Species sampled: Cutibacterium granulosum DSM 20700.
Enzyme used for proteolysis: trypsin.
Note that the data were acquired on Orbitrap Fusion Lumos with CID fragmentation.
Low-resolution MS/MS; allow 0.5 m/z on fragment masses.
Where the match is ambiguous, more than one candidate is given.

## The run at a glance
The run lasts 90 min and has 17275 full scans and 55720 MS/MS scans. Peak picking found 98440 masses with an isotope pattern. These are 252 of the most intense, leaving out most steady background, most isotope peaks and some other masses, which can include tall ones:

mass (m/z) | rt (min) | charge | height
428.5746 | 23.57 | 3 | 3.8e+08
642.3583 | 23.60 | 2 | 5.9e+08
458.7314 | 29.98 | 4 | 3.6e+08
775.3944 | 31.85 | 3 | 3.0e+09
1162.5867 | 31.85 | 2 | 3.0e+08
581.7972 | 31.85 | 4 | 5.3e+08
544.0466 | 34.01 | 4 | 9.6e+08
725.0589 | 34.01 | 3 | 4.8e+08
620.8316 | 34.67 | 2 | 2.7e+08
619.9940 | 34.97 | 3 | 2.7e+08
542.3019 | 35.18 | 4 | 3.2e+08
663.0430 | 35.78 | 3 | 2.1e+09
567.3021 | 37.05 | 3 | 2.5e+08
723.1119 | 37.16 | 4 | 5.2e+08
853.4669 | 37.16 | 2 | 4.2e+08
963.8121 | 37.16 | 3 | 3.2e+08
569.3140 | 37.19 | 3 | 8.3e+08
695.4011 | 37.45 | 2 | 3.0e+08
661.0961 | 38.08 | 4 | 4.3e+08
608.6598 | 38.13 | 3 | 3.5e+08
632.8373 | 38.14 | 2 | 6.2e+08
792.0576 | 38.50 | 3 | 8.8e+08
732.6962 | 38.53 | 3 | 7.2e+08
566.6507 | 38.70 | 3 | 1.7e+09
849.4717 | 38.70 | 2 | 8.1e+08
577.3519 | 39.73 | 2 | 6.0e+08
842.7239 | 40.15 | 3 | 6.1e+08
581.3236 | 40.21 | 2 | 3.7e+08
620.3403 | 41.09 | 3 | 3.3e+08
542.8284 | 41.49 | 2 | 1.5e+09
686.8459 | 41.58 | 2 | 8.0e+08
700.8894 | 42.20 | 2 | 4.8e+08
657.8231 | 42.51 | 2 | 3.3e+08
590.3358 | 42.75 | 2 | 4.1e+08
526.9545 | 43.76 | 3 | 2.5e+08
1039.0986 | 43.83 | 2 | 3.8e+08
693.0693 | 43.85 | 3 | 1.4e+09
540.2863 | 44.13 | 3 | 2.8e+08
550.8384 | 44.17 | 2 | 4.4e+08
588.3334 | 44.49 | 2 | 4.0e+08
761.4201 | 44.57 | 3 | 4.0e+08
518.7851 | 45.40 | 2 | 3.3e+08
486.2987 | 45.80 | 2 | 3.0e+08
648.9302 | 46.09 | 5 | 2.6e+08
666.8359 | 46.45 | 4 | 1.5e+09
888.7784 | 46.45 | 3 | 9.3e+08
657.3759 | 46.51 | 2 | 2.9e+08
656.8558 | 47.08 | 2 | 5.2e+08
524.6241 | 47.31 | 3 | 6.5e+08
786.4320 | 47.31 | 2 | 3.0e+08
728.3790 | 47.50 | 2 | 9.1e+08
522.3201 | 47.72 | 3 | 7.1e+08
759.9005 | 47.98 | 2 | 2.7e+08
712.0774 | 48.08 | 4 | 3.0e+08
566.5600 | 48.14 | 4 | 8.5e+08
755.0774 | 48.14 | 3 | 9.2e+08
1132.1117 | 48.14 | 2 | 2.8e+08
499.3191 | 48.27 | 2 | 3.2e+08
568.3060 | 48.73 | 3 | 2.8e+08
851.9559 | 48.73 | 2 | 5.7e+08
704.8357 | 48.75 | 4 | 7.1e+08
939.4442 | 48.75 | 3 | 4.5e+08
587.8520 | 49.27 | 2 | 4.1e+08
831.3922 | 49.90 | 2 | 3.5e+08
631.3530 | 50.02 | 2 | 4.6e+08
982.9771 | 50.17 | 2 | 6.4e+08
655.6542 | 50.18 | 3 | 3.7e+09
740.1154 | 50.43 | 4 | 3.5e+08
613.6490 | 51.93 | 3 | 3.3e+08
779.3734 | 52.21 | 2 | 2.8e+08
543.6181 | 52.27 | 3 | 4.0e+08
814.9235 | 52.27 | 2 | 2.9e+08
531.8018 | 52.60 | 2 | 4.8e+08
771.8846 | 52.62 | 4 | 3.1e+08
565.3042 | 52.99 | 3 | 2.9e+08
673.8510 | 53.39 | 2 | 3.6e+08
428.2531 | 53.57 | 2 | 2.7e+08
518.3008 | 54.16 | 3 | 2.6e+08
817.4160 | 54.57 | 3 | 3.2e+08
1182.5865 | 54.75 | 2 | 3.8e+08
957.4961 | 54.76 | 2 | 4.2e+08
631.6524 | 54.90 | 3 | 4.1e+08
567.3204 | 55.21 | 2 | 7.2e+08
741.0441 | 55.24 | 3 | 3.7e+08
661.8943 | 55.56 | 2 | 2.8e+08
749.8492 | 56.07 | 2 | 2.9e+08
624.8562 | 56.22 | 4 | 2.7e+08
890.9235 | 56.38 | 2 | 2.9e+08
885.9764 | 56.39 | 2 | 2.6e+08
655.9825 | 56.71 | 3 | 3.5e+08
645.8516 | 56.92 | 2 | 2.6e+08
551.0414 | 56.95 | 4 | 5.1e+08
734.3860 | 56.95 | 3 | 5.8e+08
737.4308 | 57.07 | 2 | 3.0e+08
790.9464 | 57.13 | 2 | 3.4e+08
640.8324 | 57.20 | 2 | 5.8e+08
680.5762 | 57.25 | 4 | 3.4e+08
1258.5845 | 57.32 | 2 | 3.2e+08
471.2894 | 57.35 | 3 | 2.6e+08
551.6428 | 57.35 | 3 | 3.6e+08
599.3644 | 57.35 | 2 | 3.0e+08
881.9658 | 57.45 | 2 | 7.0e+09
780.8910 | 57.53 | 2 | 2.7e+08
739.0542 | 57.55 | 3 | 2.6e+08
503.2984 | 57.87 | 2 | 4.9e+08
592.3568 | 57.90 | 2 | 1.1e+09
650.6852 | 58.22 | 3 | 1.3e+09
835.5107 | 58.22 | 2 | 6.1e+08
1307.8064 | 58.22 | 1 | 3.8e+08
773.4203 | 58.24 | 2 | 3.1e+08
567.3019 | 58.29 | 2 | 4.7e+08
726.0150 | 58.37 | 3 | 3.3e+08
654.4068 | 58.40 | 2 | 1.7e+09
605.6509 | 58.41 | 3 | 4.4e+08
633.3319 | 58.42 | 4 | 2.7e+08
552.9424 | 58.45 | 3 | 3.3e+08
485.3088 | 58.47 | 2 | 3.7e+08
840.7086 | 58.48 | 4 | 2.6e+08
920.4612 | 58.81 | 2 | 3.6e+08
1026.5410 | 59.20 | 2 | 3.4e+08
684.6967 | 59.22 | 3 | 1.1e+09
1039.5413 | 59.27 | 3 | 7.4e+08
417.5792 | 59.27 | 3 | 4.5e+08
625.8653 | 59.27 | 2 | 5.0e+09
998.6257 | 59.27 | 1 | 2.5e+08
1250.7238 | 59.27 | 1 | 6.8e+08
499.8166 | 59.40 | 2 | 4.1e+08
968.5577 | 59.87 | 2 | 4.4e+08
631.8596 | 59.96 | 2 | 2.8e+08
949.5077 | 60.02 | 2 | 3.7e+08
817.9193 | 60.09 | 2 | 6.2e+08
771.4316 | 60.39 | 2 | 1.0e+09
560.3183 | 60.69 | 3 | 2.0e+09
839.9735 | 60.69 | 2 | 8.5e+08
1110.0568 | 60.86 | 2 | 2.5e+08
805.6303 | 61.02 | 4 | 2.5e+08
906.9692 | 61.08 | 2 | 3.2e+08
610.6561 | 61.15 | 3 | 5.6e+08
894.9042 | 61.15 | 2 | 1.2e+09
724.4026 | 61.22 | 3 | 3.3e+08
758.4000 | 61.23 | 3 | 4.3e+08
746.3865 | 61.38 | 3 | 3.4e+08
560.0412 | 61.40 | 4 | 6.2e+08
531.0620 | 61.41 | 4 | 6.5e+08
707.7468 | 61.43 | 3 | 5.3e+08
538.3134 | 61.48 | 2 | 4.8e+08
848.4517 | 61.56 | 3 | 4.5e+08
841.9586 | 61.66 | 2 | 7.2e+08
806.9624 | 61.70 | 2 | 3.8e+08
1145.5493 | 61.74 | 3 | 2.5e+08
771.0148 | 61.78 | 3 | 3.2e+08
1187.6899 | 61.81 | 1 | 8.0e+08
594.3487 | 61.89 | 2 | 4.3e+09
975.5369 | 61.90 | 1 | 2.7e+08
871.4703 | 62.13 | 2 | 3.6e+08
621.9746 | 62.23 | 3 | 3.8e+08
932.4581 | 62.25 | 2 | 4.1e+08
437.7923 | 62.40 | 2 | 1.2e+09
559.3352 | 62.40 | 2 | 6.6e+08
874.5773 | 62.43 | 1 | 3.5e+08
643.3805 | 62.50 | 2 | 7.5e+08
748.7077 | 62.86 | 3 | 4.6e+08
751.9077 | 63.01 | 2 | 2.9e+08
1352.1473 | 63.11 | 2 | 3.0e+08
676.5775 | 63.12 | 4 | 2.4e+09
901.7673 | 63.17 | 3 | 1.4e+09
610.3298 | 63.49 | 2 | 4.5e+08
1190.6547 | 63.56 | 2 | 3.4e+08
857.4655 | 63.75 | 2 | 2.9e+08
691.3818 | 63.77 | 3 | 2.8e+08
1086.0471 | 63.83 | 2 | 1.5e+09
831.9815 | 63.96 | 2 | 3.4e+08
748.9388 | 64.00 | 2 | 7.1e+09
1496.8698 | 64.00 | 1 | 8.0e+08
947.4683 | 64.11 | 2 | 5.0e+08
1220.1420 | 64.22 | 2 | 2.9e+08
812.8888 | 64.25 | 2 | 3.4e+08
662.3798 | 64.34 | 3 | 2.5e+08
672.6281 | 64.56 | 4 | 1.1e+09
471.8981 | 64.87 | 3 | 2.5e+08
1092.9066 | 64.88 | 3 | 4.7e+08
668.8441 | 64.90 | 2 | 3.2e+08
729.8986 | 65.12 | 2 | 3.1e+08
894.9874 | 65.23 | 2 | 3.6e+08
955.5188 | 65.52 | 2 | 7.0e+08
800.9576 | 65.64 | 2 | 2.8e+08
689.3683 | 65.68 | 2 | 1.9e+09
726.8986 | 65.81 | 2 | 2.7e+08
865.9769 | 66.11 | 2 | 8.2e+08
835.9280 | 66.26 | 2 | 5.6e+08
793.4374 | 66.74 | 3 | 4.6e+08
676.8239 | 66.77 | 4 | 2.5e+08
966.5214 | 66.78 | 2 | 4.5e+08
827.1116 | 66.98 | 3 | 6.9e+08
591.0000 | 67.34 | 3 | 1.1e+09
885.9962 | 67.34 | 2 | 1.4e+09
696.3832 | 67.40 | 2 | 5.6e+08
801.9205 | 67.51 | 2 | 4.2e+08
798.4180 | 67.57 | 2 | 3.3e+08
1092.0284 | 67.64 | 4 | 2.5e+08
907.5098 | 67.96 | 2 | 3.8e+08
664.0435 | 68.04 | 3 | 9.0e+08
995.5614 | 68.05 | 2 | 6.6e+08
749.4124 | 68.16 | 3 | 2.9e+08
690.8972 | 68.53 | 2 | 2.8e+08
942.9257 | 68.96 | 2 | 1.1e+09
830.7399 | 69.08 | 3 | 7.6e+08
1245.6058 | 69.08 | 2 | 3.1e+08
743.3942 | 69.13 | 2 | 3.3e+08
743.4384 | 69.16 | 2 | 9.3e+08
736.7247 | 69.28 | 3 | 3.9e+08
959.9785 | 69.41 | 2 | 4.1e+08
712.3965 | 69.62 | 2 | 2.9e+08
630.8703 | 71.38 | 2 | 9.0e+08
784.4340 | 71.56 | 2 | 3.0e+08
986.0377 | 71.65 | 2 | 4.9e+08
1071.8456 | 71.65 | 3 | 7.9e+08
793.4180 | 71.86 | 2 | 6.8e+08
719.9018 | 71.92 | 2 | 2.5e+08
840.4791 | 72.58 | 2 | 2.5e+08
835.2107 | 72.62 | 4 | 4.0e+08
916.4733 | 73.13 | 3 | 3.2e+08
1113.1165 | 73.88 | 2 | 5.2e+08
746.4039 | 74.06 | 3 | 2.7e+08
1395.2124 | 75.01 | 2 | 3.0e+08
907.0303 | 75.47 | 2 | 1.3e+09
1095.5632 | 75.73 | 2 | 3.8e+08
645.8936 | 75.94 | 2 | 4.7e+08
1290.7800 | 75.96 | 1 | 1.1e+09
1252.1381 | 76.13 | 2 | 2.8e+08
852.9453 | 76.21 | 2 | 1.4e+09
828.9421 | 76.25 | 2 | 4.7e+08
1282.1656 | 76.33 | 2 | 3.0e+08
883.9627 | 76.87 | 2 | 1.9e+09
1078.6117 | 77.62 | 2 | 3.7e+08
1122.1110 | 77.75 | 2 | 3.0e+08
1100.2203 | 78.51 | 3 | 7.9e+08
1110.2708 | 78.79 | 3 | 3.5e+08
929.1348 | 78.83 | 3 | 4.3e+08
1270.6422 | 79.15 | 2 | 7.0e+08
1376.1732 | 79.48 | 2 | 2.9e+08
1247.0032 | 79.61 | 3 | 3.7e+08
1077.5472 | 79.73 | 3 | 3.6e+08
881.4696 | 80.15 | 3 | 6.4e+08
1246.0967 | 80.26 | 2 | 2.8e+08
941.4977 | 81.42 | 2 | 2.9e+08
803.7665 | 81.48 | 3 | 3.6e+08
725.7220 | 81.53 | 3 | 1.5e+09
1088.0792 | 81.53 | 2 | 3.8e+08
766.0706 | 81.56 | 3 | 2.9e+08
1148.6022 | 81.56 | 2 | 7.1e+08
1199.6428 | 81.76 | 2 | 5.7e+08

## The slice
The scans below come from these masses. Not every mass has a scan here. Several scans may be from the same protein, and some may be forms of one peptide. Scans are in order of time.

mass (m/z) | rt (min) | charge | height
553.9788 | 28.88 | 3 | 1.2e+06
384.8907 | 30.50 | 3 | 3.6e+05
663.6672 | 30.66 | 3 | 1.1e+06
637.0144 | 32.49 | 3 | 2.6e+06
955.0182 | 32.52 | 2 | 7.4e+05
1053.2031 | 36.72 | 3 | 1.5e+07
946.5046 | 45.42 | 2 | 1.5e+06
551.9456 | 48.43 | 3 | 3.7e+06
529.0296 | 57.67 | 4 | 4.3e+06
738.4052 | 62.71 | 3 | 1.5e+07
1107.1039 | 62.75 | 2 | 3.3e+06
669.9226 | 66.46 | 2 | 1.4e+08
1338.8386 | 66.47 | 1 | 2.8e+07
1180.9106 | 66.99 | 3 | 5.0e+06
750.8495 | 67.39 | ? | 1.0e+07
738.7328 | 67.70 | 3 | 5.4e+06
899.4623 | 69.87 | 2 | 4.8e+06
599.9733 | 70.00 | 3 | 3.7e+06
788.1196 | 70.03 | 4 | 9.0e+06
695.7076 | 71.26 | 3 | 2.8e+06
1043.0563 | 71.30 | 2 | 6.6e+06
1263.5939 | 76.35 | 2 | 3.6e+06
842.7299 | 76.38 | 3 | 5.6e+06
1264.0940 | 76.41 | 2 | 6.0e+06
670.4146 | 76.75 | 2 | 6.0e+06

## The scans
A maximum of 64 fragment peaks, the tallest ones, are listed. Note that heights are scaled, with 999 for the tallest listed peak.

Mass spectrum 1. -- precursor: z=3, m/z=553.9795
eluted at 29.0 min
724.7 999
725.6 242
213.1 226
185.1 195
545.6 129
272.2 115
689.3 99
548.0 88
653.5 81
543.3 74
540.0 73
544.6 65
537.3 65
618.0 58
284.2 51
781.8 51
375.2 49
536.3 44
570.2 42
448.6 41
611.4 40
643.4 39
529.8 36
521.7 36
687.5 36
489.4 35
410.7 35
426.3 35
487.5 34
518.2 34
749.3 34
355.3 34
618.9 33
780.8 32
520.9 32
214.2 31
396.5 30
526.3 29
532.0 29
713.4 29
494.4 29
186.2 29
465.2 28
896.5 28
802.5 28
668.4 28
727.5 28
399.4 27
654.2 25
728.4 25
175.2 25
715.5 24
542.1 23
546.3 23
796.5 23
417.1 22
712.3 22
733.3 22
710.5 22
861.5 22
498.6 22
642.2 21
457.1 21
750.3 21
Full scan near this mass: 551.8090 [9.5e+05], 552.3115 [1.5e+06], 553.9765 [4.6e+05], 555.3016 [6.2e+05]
Suggested sequence: VIAAATHPVLSGPAAER - very high, 99%
Protein: Ribose-phosphate pyrophosphokinase (prs, U1F756)
Fragment matches:
175.2  y1
185.1  a2
213.1  b2
272.2  y5(2+)
284.2  b3
355.3  b4
375.2  y3
426.3  b5
543.3  y5
548.0  p-H2O(3+)
653.5  y13(2+)
687.5  y7
689.3  y14(2+)
724.7  y15(2+)

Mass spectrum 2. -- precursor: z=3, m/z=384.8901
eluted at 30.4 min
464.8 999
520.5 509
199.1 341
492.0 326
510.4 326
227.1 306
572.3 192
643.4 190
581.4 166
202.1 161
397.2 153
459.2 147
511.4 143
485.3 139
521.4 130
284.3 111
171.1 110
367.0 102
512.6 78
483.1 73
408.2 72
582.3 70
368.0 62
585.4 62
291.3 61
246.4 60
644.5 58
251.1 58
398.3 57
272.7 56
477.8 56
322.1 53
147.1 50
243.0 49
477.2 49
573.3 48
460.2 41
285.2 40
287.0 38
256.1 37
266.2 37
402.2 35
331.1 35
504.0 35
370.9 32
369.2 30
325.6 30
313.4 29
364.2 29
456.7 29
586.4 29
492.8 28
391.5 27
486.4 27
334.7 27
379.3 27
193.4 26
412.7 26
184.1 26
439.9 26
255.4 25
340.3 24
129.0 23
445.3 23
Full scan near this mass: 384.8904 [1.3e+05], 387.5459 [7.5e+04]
Suggested sequence: LGC[+57.0215]QLAIIHK - very high, 99%
Protein: Ribose-phosphate pyrophosphokinase (prs, U1F756)
Fragment matches:
147.1  y1
171.1  b2
199.1  y3(2+)
266.2  y2-H2O
284.3  y2
331.1  b3
397.2  y3
398.3  y3+i
459.2  b4
460.2  b4+i
492.0  y8(2+)
510.4  y4
511.4  y4+i
520.5  y9(2+)
572.3  b5
573.3  b5+i
581.4  y5
582.3  y5+i
643.4  b6
644.5  b6+i

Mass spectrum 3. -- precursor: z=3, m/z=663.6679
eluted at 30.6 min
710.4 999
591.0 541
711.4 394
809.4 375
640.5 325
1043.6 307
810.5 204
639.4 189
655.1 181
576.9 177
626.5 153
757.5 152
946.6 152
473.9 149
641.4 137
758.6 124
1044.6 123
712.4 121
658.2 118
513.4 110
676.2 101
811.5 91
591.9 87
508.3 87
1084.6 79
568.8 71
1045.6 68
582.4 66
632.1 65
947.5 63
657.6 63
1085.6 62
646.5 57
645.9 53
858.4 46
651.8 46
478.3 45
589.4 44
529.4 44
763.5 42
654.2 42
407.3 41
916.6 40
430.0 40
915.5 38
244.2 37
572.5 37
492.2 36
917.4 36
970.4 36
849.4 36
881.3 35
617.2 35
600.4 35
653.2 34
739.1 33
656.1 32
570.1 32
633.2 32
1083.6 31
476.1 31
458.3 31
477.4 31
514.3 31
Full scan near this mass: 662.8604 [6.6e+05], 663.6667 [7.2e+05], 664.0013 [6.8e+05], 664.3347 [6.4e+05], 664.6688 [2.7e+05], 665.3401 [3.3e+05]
Suggested sequence: RQVEIMTGQHVAMTTMR - very high, 99%
Protein: Shikimate dehydrogenase substrate binding N-terminal domain-containing protein (L860_04280, A0A9X5LUH4)
Fragment matches:
407.3  y3
458.3  b8(2+)
473.9  y8(2+)
508.3  y4
513.4  b4 or b9-H2O(2+)
591.0  b10(2+)
626.5  b5
639.4  y5
640.5  b11(2+)
676.2  b12(2+)
710.4  y6
711.4  y6+i
739.1  y13(2+)
757.5  b6
809.4  y7
810.5  y7+i
915.5  b8
946.6  y8
947.5  y8+i
1043.6  b9
1044.6  b9+i

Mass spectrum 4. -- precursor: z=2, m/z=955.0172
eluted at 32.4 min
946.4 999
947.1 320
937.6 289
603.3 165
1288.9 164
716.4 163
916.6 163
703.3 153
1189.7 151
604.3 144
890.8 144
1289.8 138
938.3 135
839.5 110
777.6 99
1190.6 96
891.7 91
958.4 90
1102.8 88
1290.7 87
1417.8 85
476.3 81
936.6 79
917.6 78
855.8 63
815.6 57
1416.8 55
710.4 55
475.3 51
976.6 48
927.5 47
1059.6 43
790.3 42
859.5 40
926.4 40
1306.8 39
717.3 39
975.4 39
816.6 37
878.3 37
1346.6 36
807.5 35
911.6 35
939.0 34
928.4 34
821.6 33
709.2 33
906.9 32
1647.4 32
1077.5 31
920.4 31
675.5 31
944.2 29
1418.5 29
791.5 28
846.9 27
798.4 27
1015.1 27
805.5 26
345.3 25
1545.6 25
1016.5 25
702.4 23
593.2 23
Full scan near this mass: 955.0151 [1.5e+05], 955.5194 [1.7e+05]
Suggested sequence: QAGVHQVSSVTVLGAGATAR - very high, 99%
Protein: Shikimate dehydrogenase substrate binding N-terminal domain-containing protein (L860_04280, A0A9X5LUH4)
Fragment matches:
476.3  b5-NH3
603.3  y7 or b6-H2O
702.4  b7-H2O
703.3  b7-NH3
716.4  y8
717.3  y8+i
777.6  y16(2+)
790.3  b8-NH3
798.4  y9-NH3
807.5  b8
815.6  y9
816.6  y9+i
855.8  y18(2+)
916.6  y10
917.6  y10+i
946.4  p-H2O(2+)
976.6  b10-NH3
1077.5  b11-NH3
1102.8  y12
1189.7  y13
1190.6  y13+i
1288.9  y14
1306.8  b13
1417.8  b15-NH3

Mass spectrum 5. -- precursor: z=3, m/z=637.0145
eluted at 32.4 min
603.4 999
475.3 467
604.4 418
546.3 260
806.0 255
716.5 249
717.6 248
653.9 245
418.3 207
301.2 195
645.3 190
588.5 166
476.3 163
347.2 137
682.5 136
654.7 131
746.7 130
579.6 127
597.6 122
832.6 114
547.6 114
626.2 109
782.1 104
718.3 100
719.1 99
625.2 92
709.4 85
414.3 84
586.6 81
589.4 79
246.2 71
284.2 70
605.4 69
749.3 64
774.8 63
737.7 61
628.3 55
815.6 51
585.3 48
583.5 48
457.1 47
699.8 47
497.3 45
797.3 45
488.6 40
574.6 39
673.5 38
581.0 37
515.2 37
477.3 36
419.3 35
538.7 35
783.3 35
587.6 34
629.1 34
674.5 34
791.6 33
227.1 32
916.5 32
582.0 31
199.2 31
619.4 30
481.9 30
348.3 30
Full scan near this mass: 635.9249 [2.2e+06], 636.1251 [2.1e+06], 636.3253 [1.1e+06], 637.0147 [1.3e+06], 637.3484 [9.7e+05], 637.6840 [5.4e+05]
The same neutral mass as scan 4, in a different charge state and at about the same time. Recurring here: that scan's y8, y9 and y10.
Suggested sequence: QAGVHQVSSVTVLGAGATAR - very high, 99%
Protein: Shikimate dehydrogenase substrate binding N-terminal domain-containing protein (L860_04280, A0A9X5LUH4)
Fragment matches:
246.2  y2
347.2  y3
418.3  y4
419.3  y4+i
475.3  y5
497.3  b10(2+)
546.3  y6
585.3  y7-H2O
588.5  b12-H2O(2+) or y19-H2O(3+)
597.6  b12(2+)
603.4  y7
604.4  y7+i
653.9  b13(2+)
682.5  b14(2+)
716.5  y8
718.3  b15(2+)
746.7  b16(2+)
782.1  b17(2+)
815.6  y9
832.6  b18(2+)
916.5  y10

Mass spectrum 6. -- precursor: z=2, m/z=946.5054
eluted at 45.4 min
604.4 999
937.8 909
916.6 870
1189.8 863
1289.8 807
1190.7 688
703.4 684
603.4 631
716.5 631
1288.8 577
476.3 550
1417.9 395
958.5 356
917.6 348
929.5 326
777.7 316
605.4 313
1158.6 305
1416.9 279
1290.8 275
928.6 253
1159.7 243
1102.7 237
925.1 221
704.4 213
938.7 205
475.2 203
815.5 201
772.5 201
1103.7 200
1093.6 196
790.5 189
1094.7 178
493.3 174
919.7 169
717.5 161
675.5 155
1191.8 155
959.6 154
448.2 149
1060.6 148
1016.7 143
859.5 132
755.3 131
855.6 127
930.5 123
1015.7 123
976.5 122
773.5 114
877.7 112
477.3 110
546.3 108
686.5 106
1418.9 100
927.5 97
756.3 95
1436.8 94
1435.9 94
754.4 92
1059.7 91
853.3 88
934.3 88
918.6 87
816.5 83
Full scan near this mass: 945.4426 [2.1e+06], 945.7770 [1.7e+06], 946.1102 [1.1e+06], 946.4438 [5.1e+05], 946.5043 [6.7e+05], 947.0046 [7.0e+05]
Against scan 4, the neutral mass is about 17.02 Da lighter. The peaks in common include that scan's y8, y9, y10, y12, y13, y14, y16(2+) and y18(2+). Moved by the same mass: that scan's b8 to 790.5, b13 to 1289.8.
Suggested sequence: [-17.0265]-QAGVHQVSSVTVLGAGATAR - very high, 99%
Protein: Shikimate dehydrogenase substrate binding N-terminal domain-containing protein (L860_04280, A0A9X5LUH4)
Fragment matches:
448.2  a5
476.3  b5
477.3  b5+i
546.3  y6
603.4  y7
604.4  b6
605.4  b6+i
675.5  a7
686.5  b7-NH3
703.4  b7
704.4  b7+i
716.5  y8
717.5  y8+i
772.5  b8-H2O
777.7  y16(2+)
790.5  b8
815.5  y9
816.5  y9+i
855.6  y18(2+)
859.5  b9-H2O
916.6  y10
917.6  y10+i
937.8  p-H2O(2+)
958.5  b10-H2O
959.6  b10-H2O+i
976.5  b10
1015.7  y11
1059.7  b11-H2O
1060.6  b11-NH3
1102.7  y12
1103.7  y12+i
1189.8  y13
1190.7  y13+i
1288.8  y14
1289.8  b13
1290.8  b13+i
1416.9  y15
1417.9  b15
1418.9  b15+i

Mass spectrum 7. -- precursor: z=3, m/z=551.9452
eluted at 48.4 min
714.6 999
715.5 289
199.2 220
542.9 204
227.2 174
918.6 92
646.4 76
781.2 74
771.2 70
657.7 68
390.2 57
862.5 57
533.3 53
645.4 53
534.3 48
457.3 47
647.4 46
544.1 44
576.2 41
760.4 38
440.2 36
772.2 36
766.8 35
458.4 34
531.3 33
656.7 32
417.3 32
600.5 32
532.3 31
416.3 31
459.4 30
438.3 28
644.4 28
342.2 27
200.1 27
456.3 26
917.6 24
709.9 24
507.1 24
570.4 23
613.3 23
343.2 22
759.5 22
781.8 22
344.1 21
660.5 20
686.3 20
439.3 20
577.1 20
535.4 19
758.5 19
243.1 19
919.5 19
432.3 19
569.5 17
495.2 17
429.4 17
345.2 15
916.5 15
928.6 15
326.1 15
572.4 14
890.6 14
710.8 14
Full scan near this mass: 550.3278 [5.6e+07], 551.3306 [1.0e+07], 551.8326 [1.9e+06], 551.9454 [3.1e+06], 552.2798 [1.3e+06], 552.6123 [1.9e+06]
Suggested sequence: no confident match

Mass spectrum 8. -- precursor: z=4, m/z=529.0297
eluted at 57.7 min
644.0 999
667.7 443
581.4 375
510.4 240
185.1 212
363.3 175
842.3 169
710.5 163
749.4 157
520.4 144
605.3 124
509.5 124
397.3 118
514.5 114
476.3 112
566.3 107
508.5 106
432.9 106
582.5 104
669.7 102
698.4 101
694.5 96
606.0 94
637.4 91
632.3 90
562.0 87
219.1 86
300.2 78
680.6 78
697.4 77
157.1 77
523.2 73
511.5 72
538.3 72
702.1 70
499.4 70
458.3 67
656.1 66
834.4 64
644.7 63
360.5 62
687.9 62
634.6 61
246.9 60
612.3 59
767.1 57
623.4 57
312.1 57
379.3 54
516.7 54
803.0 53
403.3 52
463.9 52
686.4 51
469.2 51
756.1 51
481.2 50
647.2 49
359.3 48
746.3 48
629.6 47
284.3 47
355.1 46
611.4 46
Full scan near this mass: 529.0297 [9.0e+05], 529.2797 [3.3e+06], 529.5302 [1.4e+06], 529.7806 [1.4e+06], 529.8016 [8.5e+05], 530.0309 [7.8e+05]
Compared with scan 2, this peptide measures about 960.44 Da heavier. The peaks in common include scan 2's y2, y3, y4, y5 and y9(2+).
Suggested sequence: LADMWTDKLGC[+57.0215]QLAIIHK - very high, 99%
Protein: Ribose-phosphate pyrophosphokinase (prs, U1F756)
Fragment matches:
157.1  a2
185.1  b2
284.3  y2
300.2  b3
397.3  y3
510.4  y4
511.5  y4+i
520.4  y9(2+)
562.0  y14(3+)
566.3  b10(2+)
581.4  y5
582.5  y5+i
637.4  b11-H2O(2+)
644.0  y16(3+)
667.7  y17(3+)
694.5  y6
698.4  y12(2+)
710.5  b12(2+)
749.4  y13(2+)
842.3  y14(2+)

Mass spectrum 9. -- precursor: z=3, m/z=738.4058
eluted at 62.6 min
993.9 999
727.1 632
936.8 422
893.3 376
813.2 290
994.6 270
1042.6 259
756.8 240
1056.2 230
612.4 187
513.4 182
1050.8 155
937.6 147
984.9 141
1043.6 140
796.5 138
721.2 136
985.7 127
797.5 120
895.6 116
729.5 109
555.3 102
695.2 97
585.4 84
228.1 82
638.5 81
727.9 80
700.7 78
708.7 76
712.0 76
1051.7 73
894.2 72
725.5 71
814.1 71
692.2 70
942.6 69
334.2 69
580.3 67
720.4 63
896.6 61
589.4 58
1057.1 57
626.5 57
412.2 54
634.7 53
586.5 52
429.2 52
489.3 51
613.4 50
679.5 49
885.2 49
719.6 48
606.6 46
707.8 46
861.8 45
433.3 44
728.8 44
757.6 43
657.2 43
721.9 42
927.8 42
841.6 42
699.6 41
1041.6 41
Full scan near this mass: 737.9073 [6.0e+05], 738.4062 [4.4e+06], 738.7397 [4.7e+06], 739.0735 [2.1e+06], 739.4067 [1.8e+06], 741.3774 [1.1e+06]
Suggested sequence: LNNSC[+57.0215]IEDLIVTNTLPIRK - very high, 99%
Protein: Ribose-phosphate pyrophosphokinase (prs, U1F756)
Fragment matches:
228.1  b2
429.2  b4
513.4  y4
589.4  b5
626.5  y5
634.7  y11(2+)
692.2  y12(2+)
727.1  y6
756.8  y13(2+)
813.2  y14(2+)
841.6  y7
893.3  y15(2+)
936.8  y16(2+)
942.6  y8
993.9  y17(2+)
1050.8  y18(2+)

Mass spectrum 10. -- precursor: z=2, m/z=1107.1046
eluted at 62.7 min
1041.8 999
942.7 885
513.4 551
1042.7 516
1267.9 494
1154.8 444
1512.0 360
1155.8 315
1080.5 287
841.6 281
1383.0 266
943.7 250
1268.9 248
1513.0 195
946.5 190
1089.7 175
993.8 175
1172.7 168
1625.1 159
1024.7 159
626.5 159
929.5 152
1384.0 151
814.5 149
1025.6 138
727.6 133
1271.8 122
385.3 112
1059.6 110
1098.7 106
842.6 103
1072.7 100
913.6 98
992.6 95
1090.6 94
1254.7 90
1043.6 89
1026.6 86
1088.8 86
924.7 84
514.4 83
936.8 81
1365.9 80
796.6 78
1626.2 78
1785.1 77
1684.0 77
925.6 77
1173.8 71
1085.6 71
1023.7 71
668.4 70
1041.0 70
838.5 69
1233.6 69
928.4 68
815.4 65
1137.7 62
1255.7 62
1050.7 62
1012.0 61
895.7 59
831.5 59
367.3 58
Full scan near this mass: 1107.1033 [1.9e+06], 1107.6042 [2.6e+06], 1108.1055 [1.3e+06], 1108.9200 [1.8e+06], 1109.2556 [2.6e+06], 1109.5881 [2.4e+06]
Same neutral mass as scan 9, at another charge and at about the same time. Shared peaks include scan 9's y4, y5, y6, y7, y8, y16(2+), y17(2+) and y18(2+).
Suggested sequence: LNNSC[+57.0215]IEDLIVTNTLPIRK - very high, 99%
Protein: Ribose-phosphate pyrophosphokinase (prs, U1F756)
Fragment matches:
513.4  y4
514.4  y4+i
626.5  y5
727.6  y6
814.5  b7-NH3
815.4  b7-NH3+i
831.5  b7
841.6  y7
842.6  y7+i
924.7  y8-H2O
928.4  b8-H2O
929.5  b8-NH3
936.8  y16(2+)
942.7  y8
943.7  y8+i
946.5  b8
993.8  y17(2+)
1023.7  y9-H2O
1024.7  y9-NH3
1041.8  y9
1042.7  y9+i
1050.7  y18(2+)
1059.6  b9
1137.7  y10-NH3
1154.8  y10
1155.8  y10+i
1172.7  b10
1173.8  b10+i
1254.7  b11-NH3
1255.7  b11-NH3+i
1267.9  y11
1268.9  y11+i
1271.8  b11
1365.9  y12-NH3
1383.0  y12
1384.0  y12+i
1512.0  y13
1513.0  y13+i
1625.1  y14
1626.2  y14+i
1684.0  b15-NH3
1785.1  y15

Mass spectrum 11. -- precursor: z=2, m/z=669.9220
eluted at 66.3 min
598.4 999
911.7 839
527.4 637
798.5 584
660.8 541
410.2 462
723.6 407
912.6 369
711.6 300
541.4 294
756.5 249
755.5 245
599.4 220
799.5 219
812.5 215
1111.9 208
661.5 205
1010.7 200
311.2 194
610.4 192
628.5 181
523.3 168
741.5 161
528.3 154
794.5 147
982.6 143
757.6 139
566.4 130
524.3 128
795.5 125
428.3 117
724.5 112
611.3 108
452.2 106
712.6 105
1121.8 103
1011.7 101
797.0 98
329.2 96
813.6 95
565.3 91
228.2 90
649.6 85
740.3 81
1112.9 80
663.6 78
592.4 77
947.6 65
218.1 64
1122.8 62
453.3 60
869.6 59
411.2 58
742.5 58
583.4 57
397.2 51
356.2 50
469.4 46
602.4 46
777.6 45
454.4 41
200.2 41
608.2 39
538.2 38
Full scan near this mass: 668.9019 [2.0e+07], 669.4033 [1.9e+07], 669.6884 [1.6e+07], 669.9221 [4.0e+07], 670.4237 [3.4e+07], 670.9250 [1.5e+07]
Suggested sequence: NLTVLSIAPLVAK - very high, 99%
Protein: Ribose-phosphate pyrophosphokinase (prs, U1F756)
Fragment matches:
218.1  y2
228.2  b2
311.2  b3-H2O
329.2  b3
356.2  y7(2+)
410.2  b4-H2O
428.3  b4
523.3  b5-H2O
527.4  y5
528.3  y5+i
541.4  b5
598.4  y6
599.4  y6+i
610.4  b6-H2O
628.5  b6
660.8  p-H2O(2+)
711.6  y7
712.6  y7+i
723.6  b7-H2O
741.5  b7
742.5  b7+i
794.5  b8-H2O
798.5  y8
799.5  y8+i
812.5  b8
813.6  b8+i
911.7  y9
912.6  y9+i
1010.7  y10
1011.7  y10+i
1111.9  y11
1112.9  y11+i
1121.8  b11
1122.8  b11+i

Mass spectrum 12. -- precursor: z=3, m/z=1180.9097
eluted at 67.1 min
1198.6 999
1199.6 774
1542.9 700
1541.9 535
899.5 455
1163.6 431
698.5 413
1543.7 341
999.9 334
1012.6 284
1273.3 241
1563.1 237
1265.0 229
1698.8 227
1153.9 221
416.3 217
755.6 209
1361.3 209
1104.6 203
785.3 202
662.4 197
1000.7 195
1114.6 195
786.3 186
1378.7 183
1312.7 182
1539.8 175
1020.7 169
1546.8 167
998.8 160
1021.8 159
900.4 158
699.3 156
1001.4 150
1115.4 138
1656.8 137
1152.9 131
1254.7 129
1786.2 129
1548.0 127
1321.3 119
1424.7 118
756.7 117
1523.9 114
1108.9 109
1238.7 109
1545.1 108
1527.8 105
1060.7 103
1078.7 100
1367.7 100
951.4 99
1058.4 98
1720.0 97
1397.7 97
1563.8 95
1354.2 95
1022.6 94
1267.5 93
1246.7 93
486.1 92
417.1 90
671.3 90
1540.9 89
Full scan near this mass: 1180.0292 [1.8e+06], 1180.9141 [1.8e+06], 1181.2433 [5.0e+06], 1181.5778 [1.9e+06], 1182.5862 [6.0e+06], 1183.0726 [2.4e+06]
Suggested sequence: no confident match

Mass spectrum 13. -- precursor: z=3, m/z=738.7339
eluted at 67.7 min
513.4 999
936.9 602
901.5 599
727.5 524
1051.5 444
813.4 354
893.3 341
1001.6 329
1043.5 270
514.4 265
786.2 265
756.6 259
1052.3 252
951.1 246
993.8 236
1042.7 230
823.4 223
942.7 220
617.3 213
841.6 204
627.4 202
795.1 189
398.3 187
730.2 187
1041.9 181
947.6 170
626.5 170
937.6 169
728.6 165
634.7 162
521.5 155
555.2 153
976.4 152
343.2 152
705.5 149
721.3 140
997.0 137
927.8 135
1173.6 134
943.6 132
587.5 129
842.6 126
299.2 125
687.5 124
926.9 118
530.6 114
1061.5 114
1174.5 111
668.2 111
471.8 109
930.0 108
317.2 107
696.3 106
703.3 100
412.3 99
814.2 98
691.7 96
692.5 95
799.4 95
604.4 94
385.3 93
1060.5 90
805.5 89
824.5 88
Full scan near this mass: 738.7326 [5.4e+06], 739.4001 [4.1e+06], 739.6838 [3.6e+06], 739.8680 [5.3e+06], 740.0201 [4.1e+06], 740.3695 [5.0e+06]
Suggested sequence: LN[+0.9840]NSC[+57.0215]IEDLIVTNTLPIRK - low, 50%; else LNN[+0.9840]SC[+57.0215]IEDLIVTNTLPIRK - low, 45%
The fragments leave the site open.
Protein: Ribose-phosphate pyrophosphokinase (prs, U1F756)
Fragment matches for the first candidate:
343.2  b3
513.4  y4
514.4  y4+i
521.5  y9(2+)
587.5  b10(2+)
626.5  y5
634.7  y11(2+)
687.5  b12(2+)
703.3  b6
727.5  y6
728.6  y6+i
756.6  y13(2+)
795.1  b14(2+)
813.4  y14(2+)
841.6  y7
842.6  y7+i
893.3  y15(2+)
936.9  y16(2+)
942.7  y8
943.6  y8+i
947.6  b17-H2O(2+) or b8
993.8  y17(2+)
1051.5  y18(2+)
1060.5  b9
1173.6  b10
1174.5  b10+i

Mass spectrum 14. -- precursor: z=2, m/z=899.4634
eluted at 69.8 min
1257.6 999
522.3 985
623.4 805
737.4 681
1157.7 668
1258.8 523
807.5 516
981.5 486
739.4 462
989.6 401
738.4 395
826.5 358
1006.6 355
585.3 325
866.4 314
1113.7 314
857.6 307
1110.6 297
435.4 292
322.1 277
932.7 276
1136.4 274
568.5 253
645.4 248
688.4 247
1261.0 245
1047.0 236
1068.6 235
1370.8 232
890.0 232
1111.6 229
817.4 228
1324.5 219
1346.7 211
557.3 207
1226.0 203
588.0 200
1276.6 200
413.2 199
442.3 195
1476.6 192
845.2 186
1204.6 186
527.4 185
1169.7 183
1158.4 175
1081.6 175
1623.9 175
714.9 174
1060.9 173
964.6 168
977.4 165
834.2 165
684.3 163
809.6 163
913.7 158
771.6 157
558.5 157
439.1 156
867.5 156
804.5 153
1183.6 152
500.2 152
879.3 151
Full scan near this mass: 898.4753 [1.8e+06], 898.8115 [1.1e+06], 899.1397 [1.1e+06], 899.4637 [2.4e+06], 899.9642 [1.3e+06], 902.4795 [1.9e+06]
Suggested sequence: AIQEVFEDGSVTSLFR - high, 90%
Protein: Ribose-phosphate pyrophosphokinase (prs, U1F756)
Fragment matches:
322.1  y2
435.4  y3
442.3  b4
522.3  y4
623.4  y5
688.4  b6
807.5  y14(2+)
809.6  y7
817.4  b7
866.4  y8
867.5  y8+i
981.5  y9
989.6  b9
1110.6  y10
1111.6  y10+i
1257.6  y11
1258.8  y11+i
1276.6  b12
1346.7  b13-NH3
1476.6  b14
1623.9  b15

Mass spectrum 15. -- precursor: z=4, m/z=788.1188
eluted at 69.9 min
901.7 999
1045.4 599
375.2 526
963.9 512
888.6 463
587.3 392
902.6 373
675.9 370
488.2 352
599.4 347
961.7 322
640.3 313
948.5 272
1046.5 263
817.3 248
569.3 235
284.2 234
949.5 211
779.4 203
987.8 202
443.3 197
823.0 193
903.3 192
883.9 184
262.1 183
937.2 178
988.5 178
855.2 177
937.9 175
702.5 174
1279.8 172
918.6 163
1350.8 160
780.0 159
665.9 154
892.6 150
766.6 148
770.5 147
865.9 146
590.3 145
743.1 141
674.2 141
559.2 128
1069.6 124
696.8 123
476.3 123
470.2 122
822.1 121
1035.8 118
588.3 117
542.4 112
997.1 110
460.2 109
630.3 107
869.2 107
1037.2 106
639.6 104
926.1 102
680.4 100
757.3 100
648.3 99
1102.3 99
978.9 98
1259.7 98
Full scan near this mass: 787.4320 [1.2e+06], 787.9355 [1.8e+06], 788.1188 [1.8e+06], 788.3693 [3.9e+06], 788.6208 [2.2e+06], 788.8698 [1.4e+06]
Suggested sequence: TC[+57.0215]LLVDDMIDTAGTMC[+57.0215]QAAQALKDHGASR - very high, 99%
Protein: Ribose-phosphate pyrophosphokinase (prs, U1F756)
Fragment matches:
262.1  y2 or b2
375.2  b3
460.2  a4
470.2  b4-H2O
488.2  b4
569.3  b5-H2O
587.3  b5
588.3  b5+i
702.5  b6
770.5  y7
817.3  b7
855.2  y24(3+)
888.6  y25(3+)
901.7  y17(2+)
926.1  y26(3+)
937.2  y18(2+)
948.5  b8
949.5  b8+i
963.9  b17(2+) or y27(3+)
987.8  y19(2+)
1045.4  y20(2+)

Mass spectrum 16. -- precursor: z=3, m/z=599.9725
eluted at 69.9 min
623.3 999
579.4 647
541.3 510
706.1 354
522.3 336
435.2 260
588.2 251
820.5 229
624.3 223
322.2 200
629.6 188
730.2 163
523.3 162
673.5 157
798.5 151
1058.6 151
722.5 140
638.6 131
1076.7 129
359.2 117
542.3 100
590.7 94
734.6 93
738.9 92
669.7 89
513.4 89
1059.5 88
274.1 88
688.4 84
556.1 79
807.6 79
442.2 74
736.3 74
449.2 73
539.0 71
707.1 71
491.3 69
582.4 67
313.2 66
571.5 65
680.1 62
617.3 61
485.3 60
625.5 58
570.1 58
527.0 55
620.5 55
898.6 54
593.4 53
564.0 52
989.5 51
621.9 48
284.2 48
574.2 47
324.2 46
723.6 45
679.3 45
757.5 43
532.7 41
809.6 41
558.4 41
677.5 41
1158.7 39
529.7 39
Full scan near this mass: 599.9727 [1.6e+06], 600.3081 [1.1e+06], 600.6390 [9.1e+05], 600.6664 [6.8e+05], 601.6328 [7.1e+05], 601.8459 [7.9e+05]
Same neutral mass as scan 14, at another charge and at about the same time. Recurring here: scan 14's b6, b9, y2, y3, y4, y5, y7 and y14(2+).
Suggested sequence: AIQEVFEDGSVTSLFR - very high, 99%
Protein: Ribose-phosphate pyrophosphokinase (prs, U1F756)
Fragment matches:
313.2  b3
322.2  y2
435.2  y3
442.2  b4
491.3  y9(2+)
513.4  a5
522.3  y4
539.0  b10(2+)
541.3  b5
542.3  b5+i
556.1  y10(2+)
579.4  b11-H2O(2+)
588.2  b11(2+)
623.3  y5
624.3  y5+i
629.6  y11(2+)
673.5  b13-H2O(2+)
688.4  b6
722.5  y6
723.6  y6+i
730.2  b14-H2O(2+)
734.6  y13-H2O(2+)
738.9  b14(2+)
798.5  y14-H2O(2+)
807.6  y14(2+)
809.6  y7
989.5  b9
1058.6  b10-H2O
1059.5  b10-H2O+i
1076.7  b10

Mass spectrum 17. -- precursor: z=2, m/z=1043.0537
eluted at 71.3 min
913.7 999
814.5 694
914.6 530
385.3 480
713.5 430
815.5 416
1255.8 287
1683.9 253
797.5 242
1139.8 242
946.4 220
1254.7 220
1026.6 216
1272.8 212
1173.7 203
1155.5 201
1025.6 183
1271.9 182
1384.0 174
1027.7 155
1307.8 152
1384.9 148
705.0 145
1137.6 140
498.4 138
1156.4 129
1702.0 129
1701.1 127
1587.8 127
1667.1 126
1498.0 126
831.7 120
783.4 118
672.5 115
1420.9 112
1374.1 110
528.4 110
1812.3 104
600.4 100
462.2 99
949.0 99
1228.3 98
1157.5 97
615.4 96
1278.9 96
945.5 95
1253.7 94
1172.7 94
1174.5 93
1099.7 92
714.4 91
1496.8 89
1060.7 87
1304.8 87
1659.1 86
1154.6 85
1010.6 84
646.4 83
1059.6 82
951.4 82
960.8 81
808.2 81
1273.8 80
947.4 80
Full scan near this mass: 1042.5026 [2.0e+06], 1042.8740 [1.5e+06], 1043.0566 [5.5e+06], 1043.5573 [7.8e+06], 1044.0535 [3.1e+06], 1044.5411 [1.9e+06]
Compared with scan 10, the neutral mass is about 128.10 Da lighter. The peaks in common include that scan's b8, b9 and b10. Shifted by that mass: scan 10's y4 to 385.3 (y3 here), y5 to 498.4 (y4 here), y7 to 713.5 (y6 here), y8 to 814.5 (y7 here), y9 to 913.7 (y8 here).
Suggested sequence: LNNSC[+57.0215]IEDLIVTNTLPIR - very high, 99%
Protein: Ribose-phosphate pyrophosphokinase (prs, U1F756)
Fragment matches:
385.3  y3
498.4  y4
713.5  y6
714.4  y6+i
797.5  y7-NH3
814.5  y7
815.5  y7+i
913.7  y8
914.6  y8+i
946.4  b8
947.4  b8+i
1026.6  y9
1027.7  y9+i
1059.6  b9
1139.8  y10
1154.6  b10-H2O
1155.5  b10-NH3
1156.4  b10-NH3+i
1172.7  b10
1253.7  b11-H2O
1254.7  y11
1384.0  y12
1384.9  y12+i
1496.8  y13
1587.8  b14
1683.9  b15-NH3
1701.1  b15
1702.0  b15+i

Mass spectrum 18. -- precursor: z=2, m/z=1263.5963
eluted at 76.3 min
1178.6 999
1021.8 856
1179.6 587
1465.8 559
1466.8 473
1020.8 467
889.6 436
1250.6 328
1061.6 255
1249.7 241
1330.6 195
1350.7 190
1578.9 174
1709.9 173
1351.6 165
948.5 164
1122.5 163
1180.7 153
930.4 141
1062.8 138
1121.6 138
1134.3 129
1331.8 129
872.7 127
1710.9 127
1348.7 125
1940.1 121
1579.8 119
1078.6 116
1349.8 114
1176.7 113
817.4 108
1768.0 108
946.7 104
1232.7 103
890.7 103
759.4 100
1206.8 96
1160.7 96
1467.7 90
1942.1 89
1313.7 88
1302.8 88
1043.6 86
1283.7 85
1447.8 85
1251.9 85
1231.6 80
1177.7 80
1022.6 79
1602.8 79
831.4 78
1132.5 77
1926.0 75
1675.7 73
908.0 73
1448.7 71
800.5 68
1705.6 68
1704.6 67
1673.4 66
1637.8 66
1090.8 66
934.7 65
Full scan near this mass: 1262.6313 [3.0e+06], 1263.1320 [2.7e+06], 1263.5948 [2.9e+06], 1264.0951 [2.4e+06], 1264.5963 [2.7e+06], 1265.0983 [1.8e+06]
Suggested sequence: TC[+57.0215]LLVDDMIDTAGTMC[+57.0215]QAAQALK - very high, 99%
Protein: Ribose-phosphate pyrophosphokinase (prs, U1F756)
Fragment matches:
800.5  b7-NH3
817.4  b7
889.6  y8
890.7  y8+i
930.4  b8-H2O
948.5  b8
1020.8  y9
1043.6  b9-H2O
1061.6  b9
1062.8  b9+i
1121.6  y10
1160.7  y11-H2O
1176.7  b10
1177.7  b10+i
1178.6  y11
1179.6  y11+i
1232.7  y12-NH3
1249.7  y12
1330.6  b12-H2O
1331.8  b12-H2O+i
1348.7  b12
1349.8  b12+i
1350.7  y13
1351.6  y13+i
1447.8  y14-H2O
1465.8  y14
1466.8  y14+i
1578.9  y15
1579.8  y15+i
1637.8  b15
1709.9  y16
1710.9  y16+i
1926.0  b17

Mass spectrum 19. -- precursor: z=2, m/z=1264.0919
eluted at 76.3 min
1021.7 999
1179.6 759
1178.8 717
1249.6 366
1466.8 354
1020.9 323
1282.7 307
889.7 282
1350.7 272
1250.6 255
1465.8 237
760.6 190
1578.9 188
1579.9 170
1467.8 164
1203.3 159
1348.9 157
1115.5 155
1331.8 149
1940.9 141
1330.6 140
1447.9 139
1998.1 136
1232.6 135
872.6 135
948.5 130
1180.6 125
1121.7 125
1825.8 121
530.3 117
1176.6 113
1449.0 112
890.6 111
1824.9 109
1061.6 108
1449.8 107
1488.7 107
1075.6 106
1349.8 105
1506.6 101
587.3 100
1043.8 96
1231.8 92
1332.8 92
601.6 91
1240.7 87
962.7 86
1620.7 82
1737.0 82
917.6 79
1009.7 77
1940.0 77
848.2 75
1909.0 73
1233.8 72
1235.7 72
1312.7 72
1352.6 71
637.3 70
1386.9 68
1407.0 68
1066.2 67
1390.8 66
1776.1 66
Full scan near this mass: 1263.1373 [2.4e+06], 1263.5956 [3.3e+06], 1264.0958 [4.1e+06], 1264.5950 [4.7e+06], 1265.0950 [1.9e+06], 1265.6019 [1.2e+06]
Suggested sequence: TC[+57.0215]LLVDDMIDTAGTMC[+57.0215]QAAQALK with an M+1 precursor - very high, 99%
Protein: Ribose-phosphate pyrophosphokinase (prs, U1F756)
Fragment matches:
530.3  y5
587.3  b5
601.6  y6
872.6  y8-NH3
889.7  y8
890.6  y8+i
948.5  b8
1020.9  y9
1043.8  b9-H2O
1061.6  b9
1121.7  y10
1176.6  b10
1178.8  y11
1231.8  y12-H2O
1249.6  y12
1250.6  y12+i
1330.6  b12-H2O
1348.9  b12
1349.8  b12+i
1350.7  y13
1447.9  y14-H2O
1449.0  y14-H2O+i
1465.8  y14
1488.7  b14-H2O
1506.6  b14
1578.9  y15
1579.9  y15+i
1824.9  y17
1825.8  y17+i
1909.0  b17-NH3
1940.0  y18

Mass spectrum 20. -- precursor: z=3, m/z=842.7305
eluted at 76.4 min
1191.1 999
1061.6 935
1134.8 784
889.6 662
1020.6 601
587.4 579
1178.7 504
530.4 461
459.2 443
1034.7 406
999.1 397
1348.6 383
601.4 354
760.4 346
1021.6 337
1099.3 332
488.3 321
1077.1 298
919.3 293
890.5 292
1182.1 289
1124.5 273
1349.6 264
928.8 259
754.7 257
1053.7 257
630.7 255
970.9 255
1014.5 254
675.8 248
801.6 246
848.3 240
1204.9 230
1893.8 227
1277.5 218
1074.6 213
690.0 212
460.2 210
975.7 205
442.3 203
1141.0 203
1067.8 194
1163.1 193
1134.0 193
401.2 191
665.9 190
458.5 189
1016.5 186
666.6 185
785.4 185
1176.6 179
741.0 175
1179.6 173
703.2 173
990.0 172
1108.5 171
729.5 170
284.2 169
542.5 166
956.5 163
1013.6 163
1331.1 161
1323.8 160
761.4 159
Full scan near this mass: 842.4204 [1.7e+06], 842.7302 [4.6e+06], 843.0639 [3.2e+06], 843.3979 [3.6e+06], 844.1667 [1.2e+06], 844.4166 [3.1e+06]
The same neutral mass as scan 18, at another charge and at about the same time. Recurring here: that scan's b9, b10, b12, y8, y9 and y11.
Suggested sequence: TC[+57.0215]LLVDDMIDTAGTMC[+57.0215]QAAQALK - very high, 99%
Protein: Ribose-phosphate pyrophosphokinase (prs, U1F756)
Fragment matches:
442.3  y4-NH3
459.2  y4
488.3  b4
530.4  y5
587.4  b5
601.4  y6
665.9  b12-H2O(2+)
675.8  y13(2+)
703.2  b13(2+)
729.5  y7
889.6  y8
890.5  y8+i
970.9  y18(2+)
990.0  b18-H2O(2+)
999.1  b18(2+)
1020.6  y9
1021.6  y9+i
1034.7  b19(2+)
1061.6  b9
1067.8  y20-H2O(2+)
1134.0  b21(2+)
1176.6  b10
1178.7  y11
1179.6  y11+i
1277.5  b11
1348.6  b12
1349.6  b12+i

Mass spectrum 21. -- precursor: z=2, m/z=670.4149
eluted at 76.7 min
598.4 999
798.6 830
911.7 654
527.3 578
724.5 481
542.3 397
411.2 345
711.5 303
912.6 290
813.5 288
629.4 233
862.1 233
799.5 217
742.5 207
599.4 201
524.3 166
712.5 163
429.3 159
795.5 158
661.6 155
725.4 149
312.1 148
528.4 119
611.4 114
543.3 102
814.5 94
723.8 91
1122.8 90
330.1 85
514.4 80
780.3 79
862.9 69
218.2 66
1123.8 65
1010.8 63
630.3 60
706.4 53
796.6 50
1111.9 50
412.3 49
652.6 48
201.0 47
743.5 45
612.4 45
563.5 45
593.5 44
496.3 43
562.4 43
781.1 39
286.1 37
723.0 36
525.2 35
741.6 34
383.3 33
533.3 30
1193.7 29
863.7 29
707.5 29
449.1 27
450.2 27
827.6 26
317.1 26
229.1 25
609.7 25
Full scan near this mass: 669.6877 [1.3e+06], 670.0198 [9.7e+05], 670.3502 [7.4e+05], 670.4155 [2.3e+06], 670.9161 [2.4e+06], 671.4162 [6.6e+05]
Compared with scan 11, this peptide measures about 0.99 Da heavier. The peaks in common include scan 11's y2, y5, y6, y7, y8, y9 and y10.
Suggested sequence: N[+0.9840]LTVLSIAPLVAK - very high, 99%
Protein: Ribose-phosphate pyrophosphokinase (prs, U1F756)
Fragment matches:
218.2  y2
229.1  b2
312.1  b3-H2O
317.1  y3
330.1  b3
411.2  b4-H2O
429.3  b4
514.4  a5
524.3  b5-H2O
527.3  y5
528.4  y5+i
542.3  b5
543.3  b5+i
598.4  y6
599.4  y6+i
611.4  b6-H2O
629.4  b6
630.3  b6+i
661.6  p-H2O(2+)
711.5  y7
712.5  y7+i
724.5  b7-H2O
742.5  b7
743.5  b7+i
795.5  b8-H2O
798.6  y8
799.5  y8+i
813.5  b8
814.5  b8+i
911.7  y9
912.6  y9+i
1010.8  y10
1122.8  b11
1123.8  b11+i
1193.7  b12

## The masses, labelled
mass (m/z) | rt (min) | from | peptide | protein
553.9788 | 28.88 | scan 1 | VIAAATHPVLSGPAAER | prs
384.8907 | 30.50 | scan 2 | LGC[+57.0215]QLAIIHK | prs
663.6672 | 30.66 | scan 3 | RQVEIMTGQHVAMTTMR | Shikimate dehydrogenase substrate binding N-terminal domain-containing protein (A0A9X5LUH4)
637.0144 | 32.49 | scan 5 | QAGVHQVSSVTVLGAGATAR | Shikimate dehydrogenase substrate binding N-terminal domain-containing protein (A0A9X5LUH4)
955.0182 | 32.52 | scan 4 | QAGVHQVSSVTVLGAGATAR | Shikimate dehydrogenase substrate binding N-terminal domain-containing protein (A0A9X5LUH4)
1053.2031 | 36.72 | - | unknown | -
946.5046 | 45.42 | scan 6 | [-17.0265]-QAGVHQVSSVTVLGAGATAR | Shikimate dehydrogenase substrate binding N-terminal domain-containing protein (A0A9X5LUH4)
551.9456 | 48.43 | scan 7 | unknown | -
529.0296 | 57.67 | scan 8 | LADMWTDKLGC[+57.0215]QLAIIHK | prs
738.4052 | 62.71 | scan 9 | LNNSC[+57.0215]IEDLIVTNTLPIRK | prs
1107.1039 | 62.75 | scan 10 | LNNSC[+57.0215]IEDLIVTNTLPIRK | prs
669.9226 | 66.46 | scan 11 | NLTVLSIAPLVAK | prs
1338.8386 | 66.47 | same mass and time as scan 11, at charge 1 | NLTVLSIAPLVAK | prs
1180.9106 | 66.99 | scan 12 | unknown | -
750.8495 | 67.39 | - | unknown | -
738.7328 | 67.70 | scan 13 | LN[+0.9840]NSC[+57.0215]IEDLIVTNTLPIRK (site uncertain) | prs
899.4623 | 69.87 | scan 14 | AIQEVFEDGSVTSLFR | prs
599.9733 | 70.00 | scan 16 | AIQEVFEDGSVTSLFR | prs
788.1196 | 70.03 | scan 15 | TC[+57.0215]LLVDDMIDTAGTMC[+57.0215]QAAQALKDHGASR | prs
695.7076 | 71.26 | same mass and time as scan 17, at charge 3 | LNNSC[+57.0215]IEDLIVTNTLPIR | prs
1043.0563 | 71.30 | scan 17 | LNNSC[+57.0215]IEDLIVTNTLPIR | prs
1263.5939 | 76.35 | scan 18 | TC[+57.0215]LLVDDMIDTAGTMC[+57.0215]QAAQALK | prs
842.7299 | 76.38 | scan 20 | TC[+57.0215]LLVDDMIDTAGTMC[+57.0215]QAAQALK | prs
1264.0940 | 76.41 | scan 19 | TC[+57.0215]LLVDDMIDTAGTMC[+57.0215]QAAQALK with an M+1 precursor | prs
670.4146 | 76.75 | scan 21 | N[+0.9840]LTVLSIAPLVAK | prs

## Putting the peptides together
- Scans 1, 2, 8, 9, 10, 11, 13, 14, 15, 16, 17, 18, 19, 20 and 21: 9 peptides of Ribose-phosphate pyrophosphokinase (prs, U1F756). These scans cover residues 184-201, 224-288 and 294-322 of its 322 residues.
- Scans 3, 4, 5 and 6: 2 peptides of Shikimate dehydrogenase substrate binding N-terminal domain-containing protein (L860_04280, A0A9X5LUH4). These scans cover residues 111-130 and 262-278 of its 297 residues.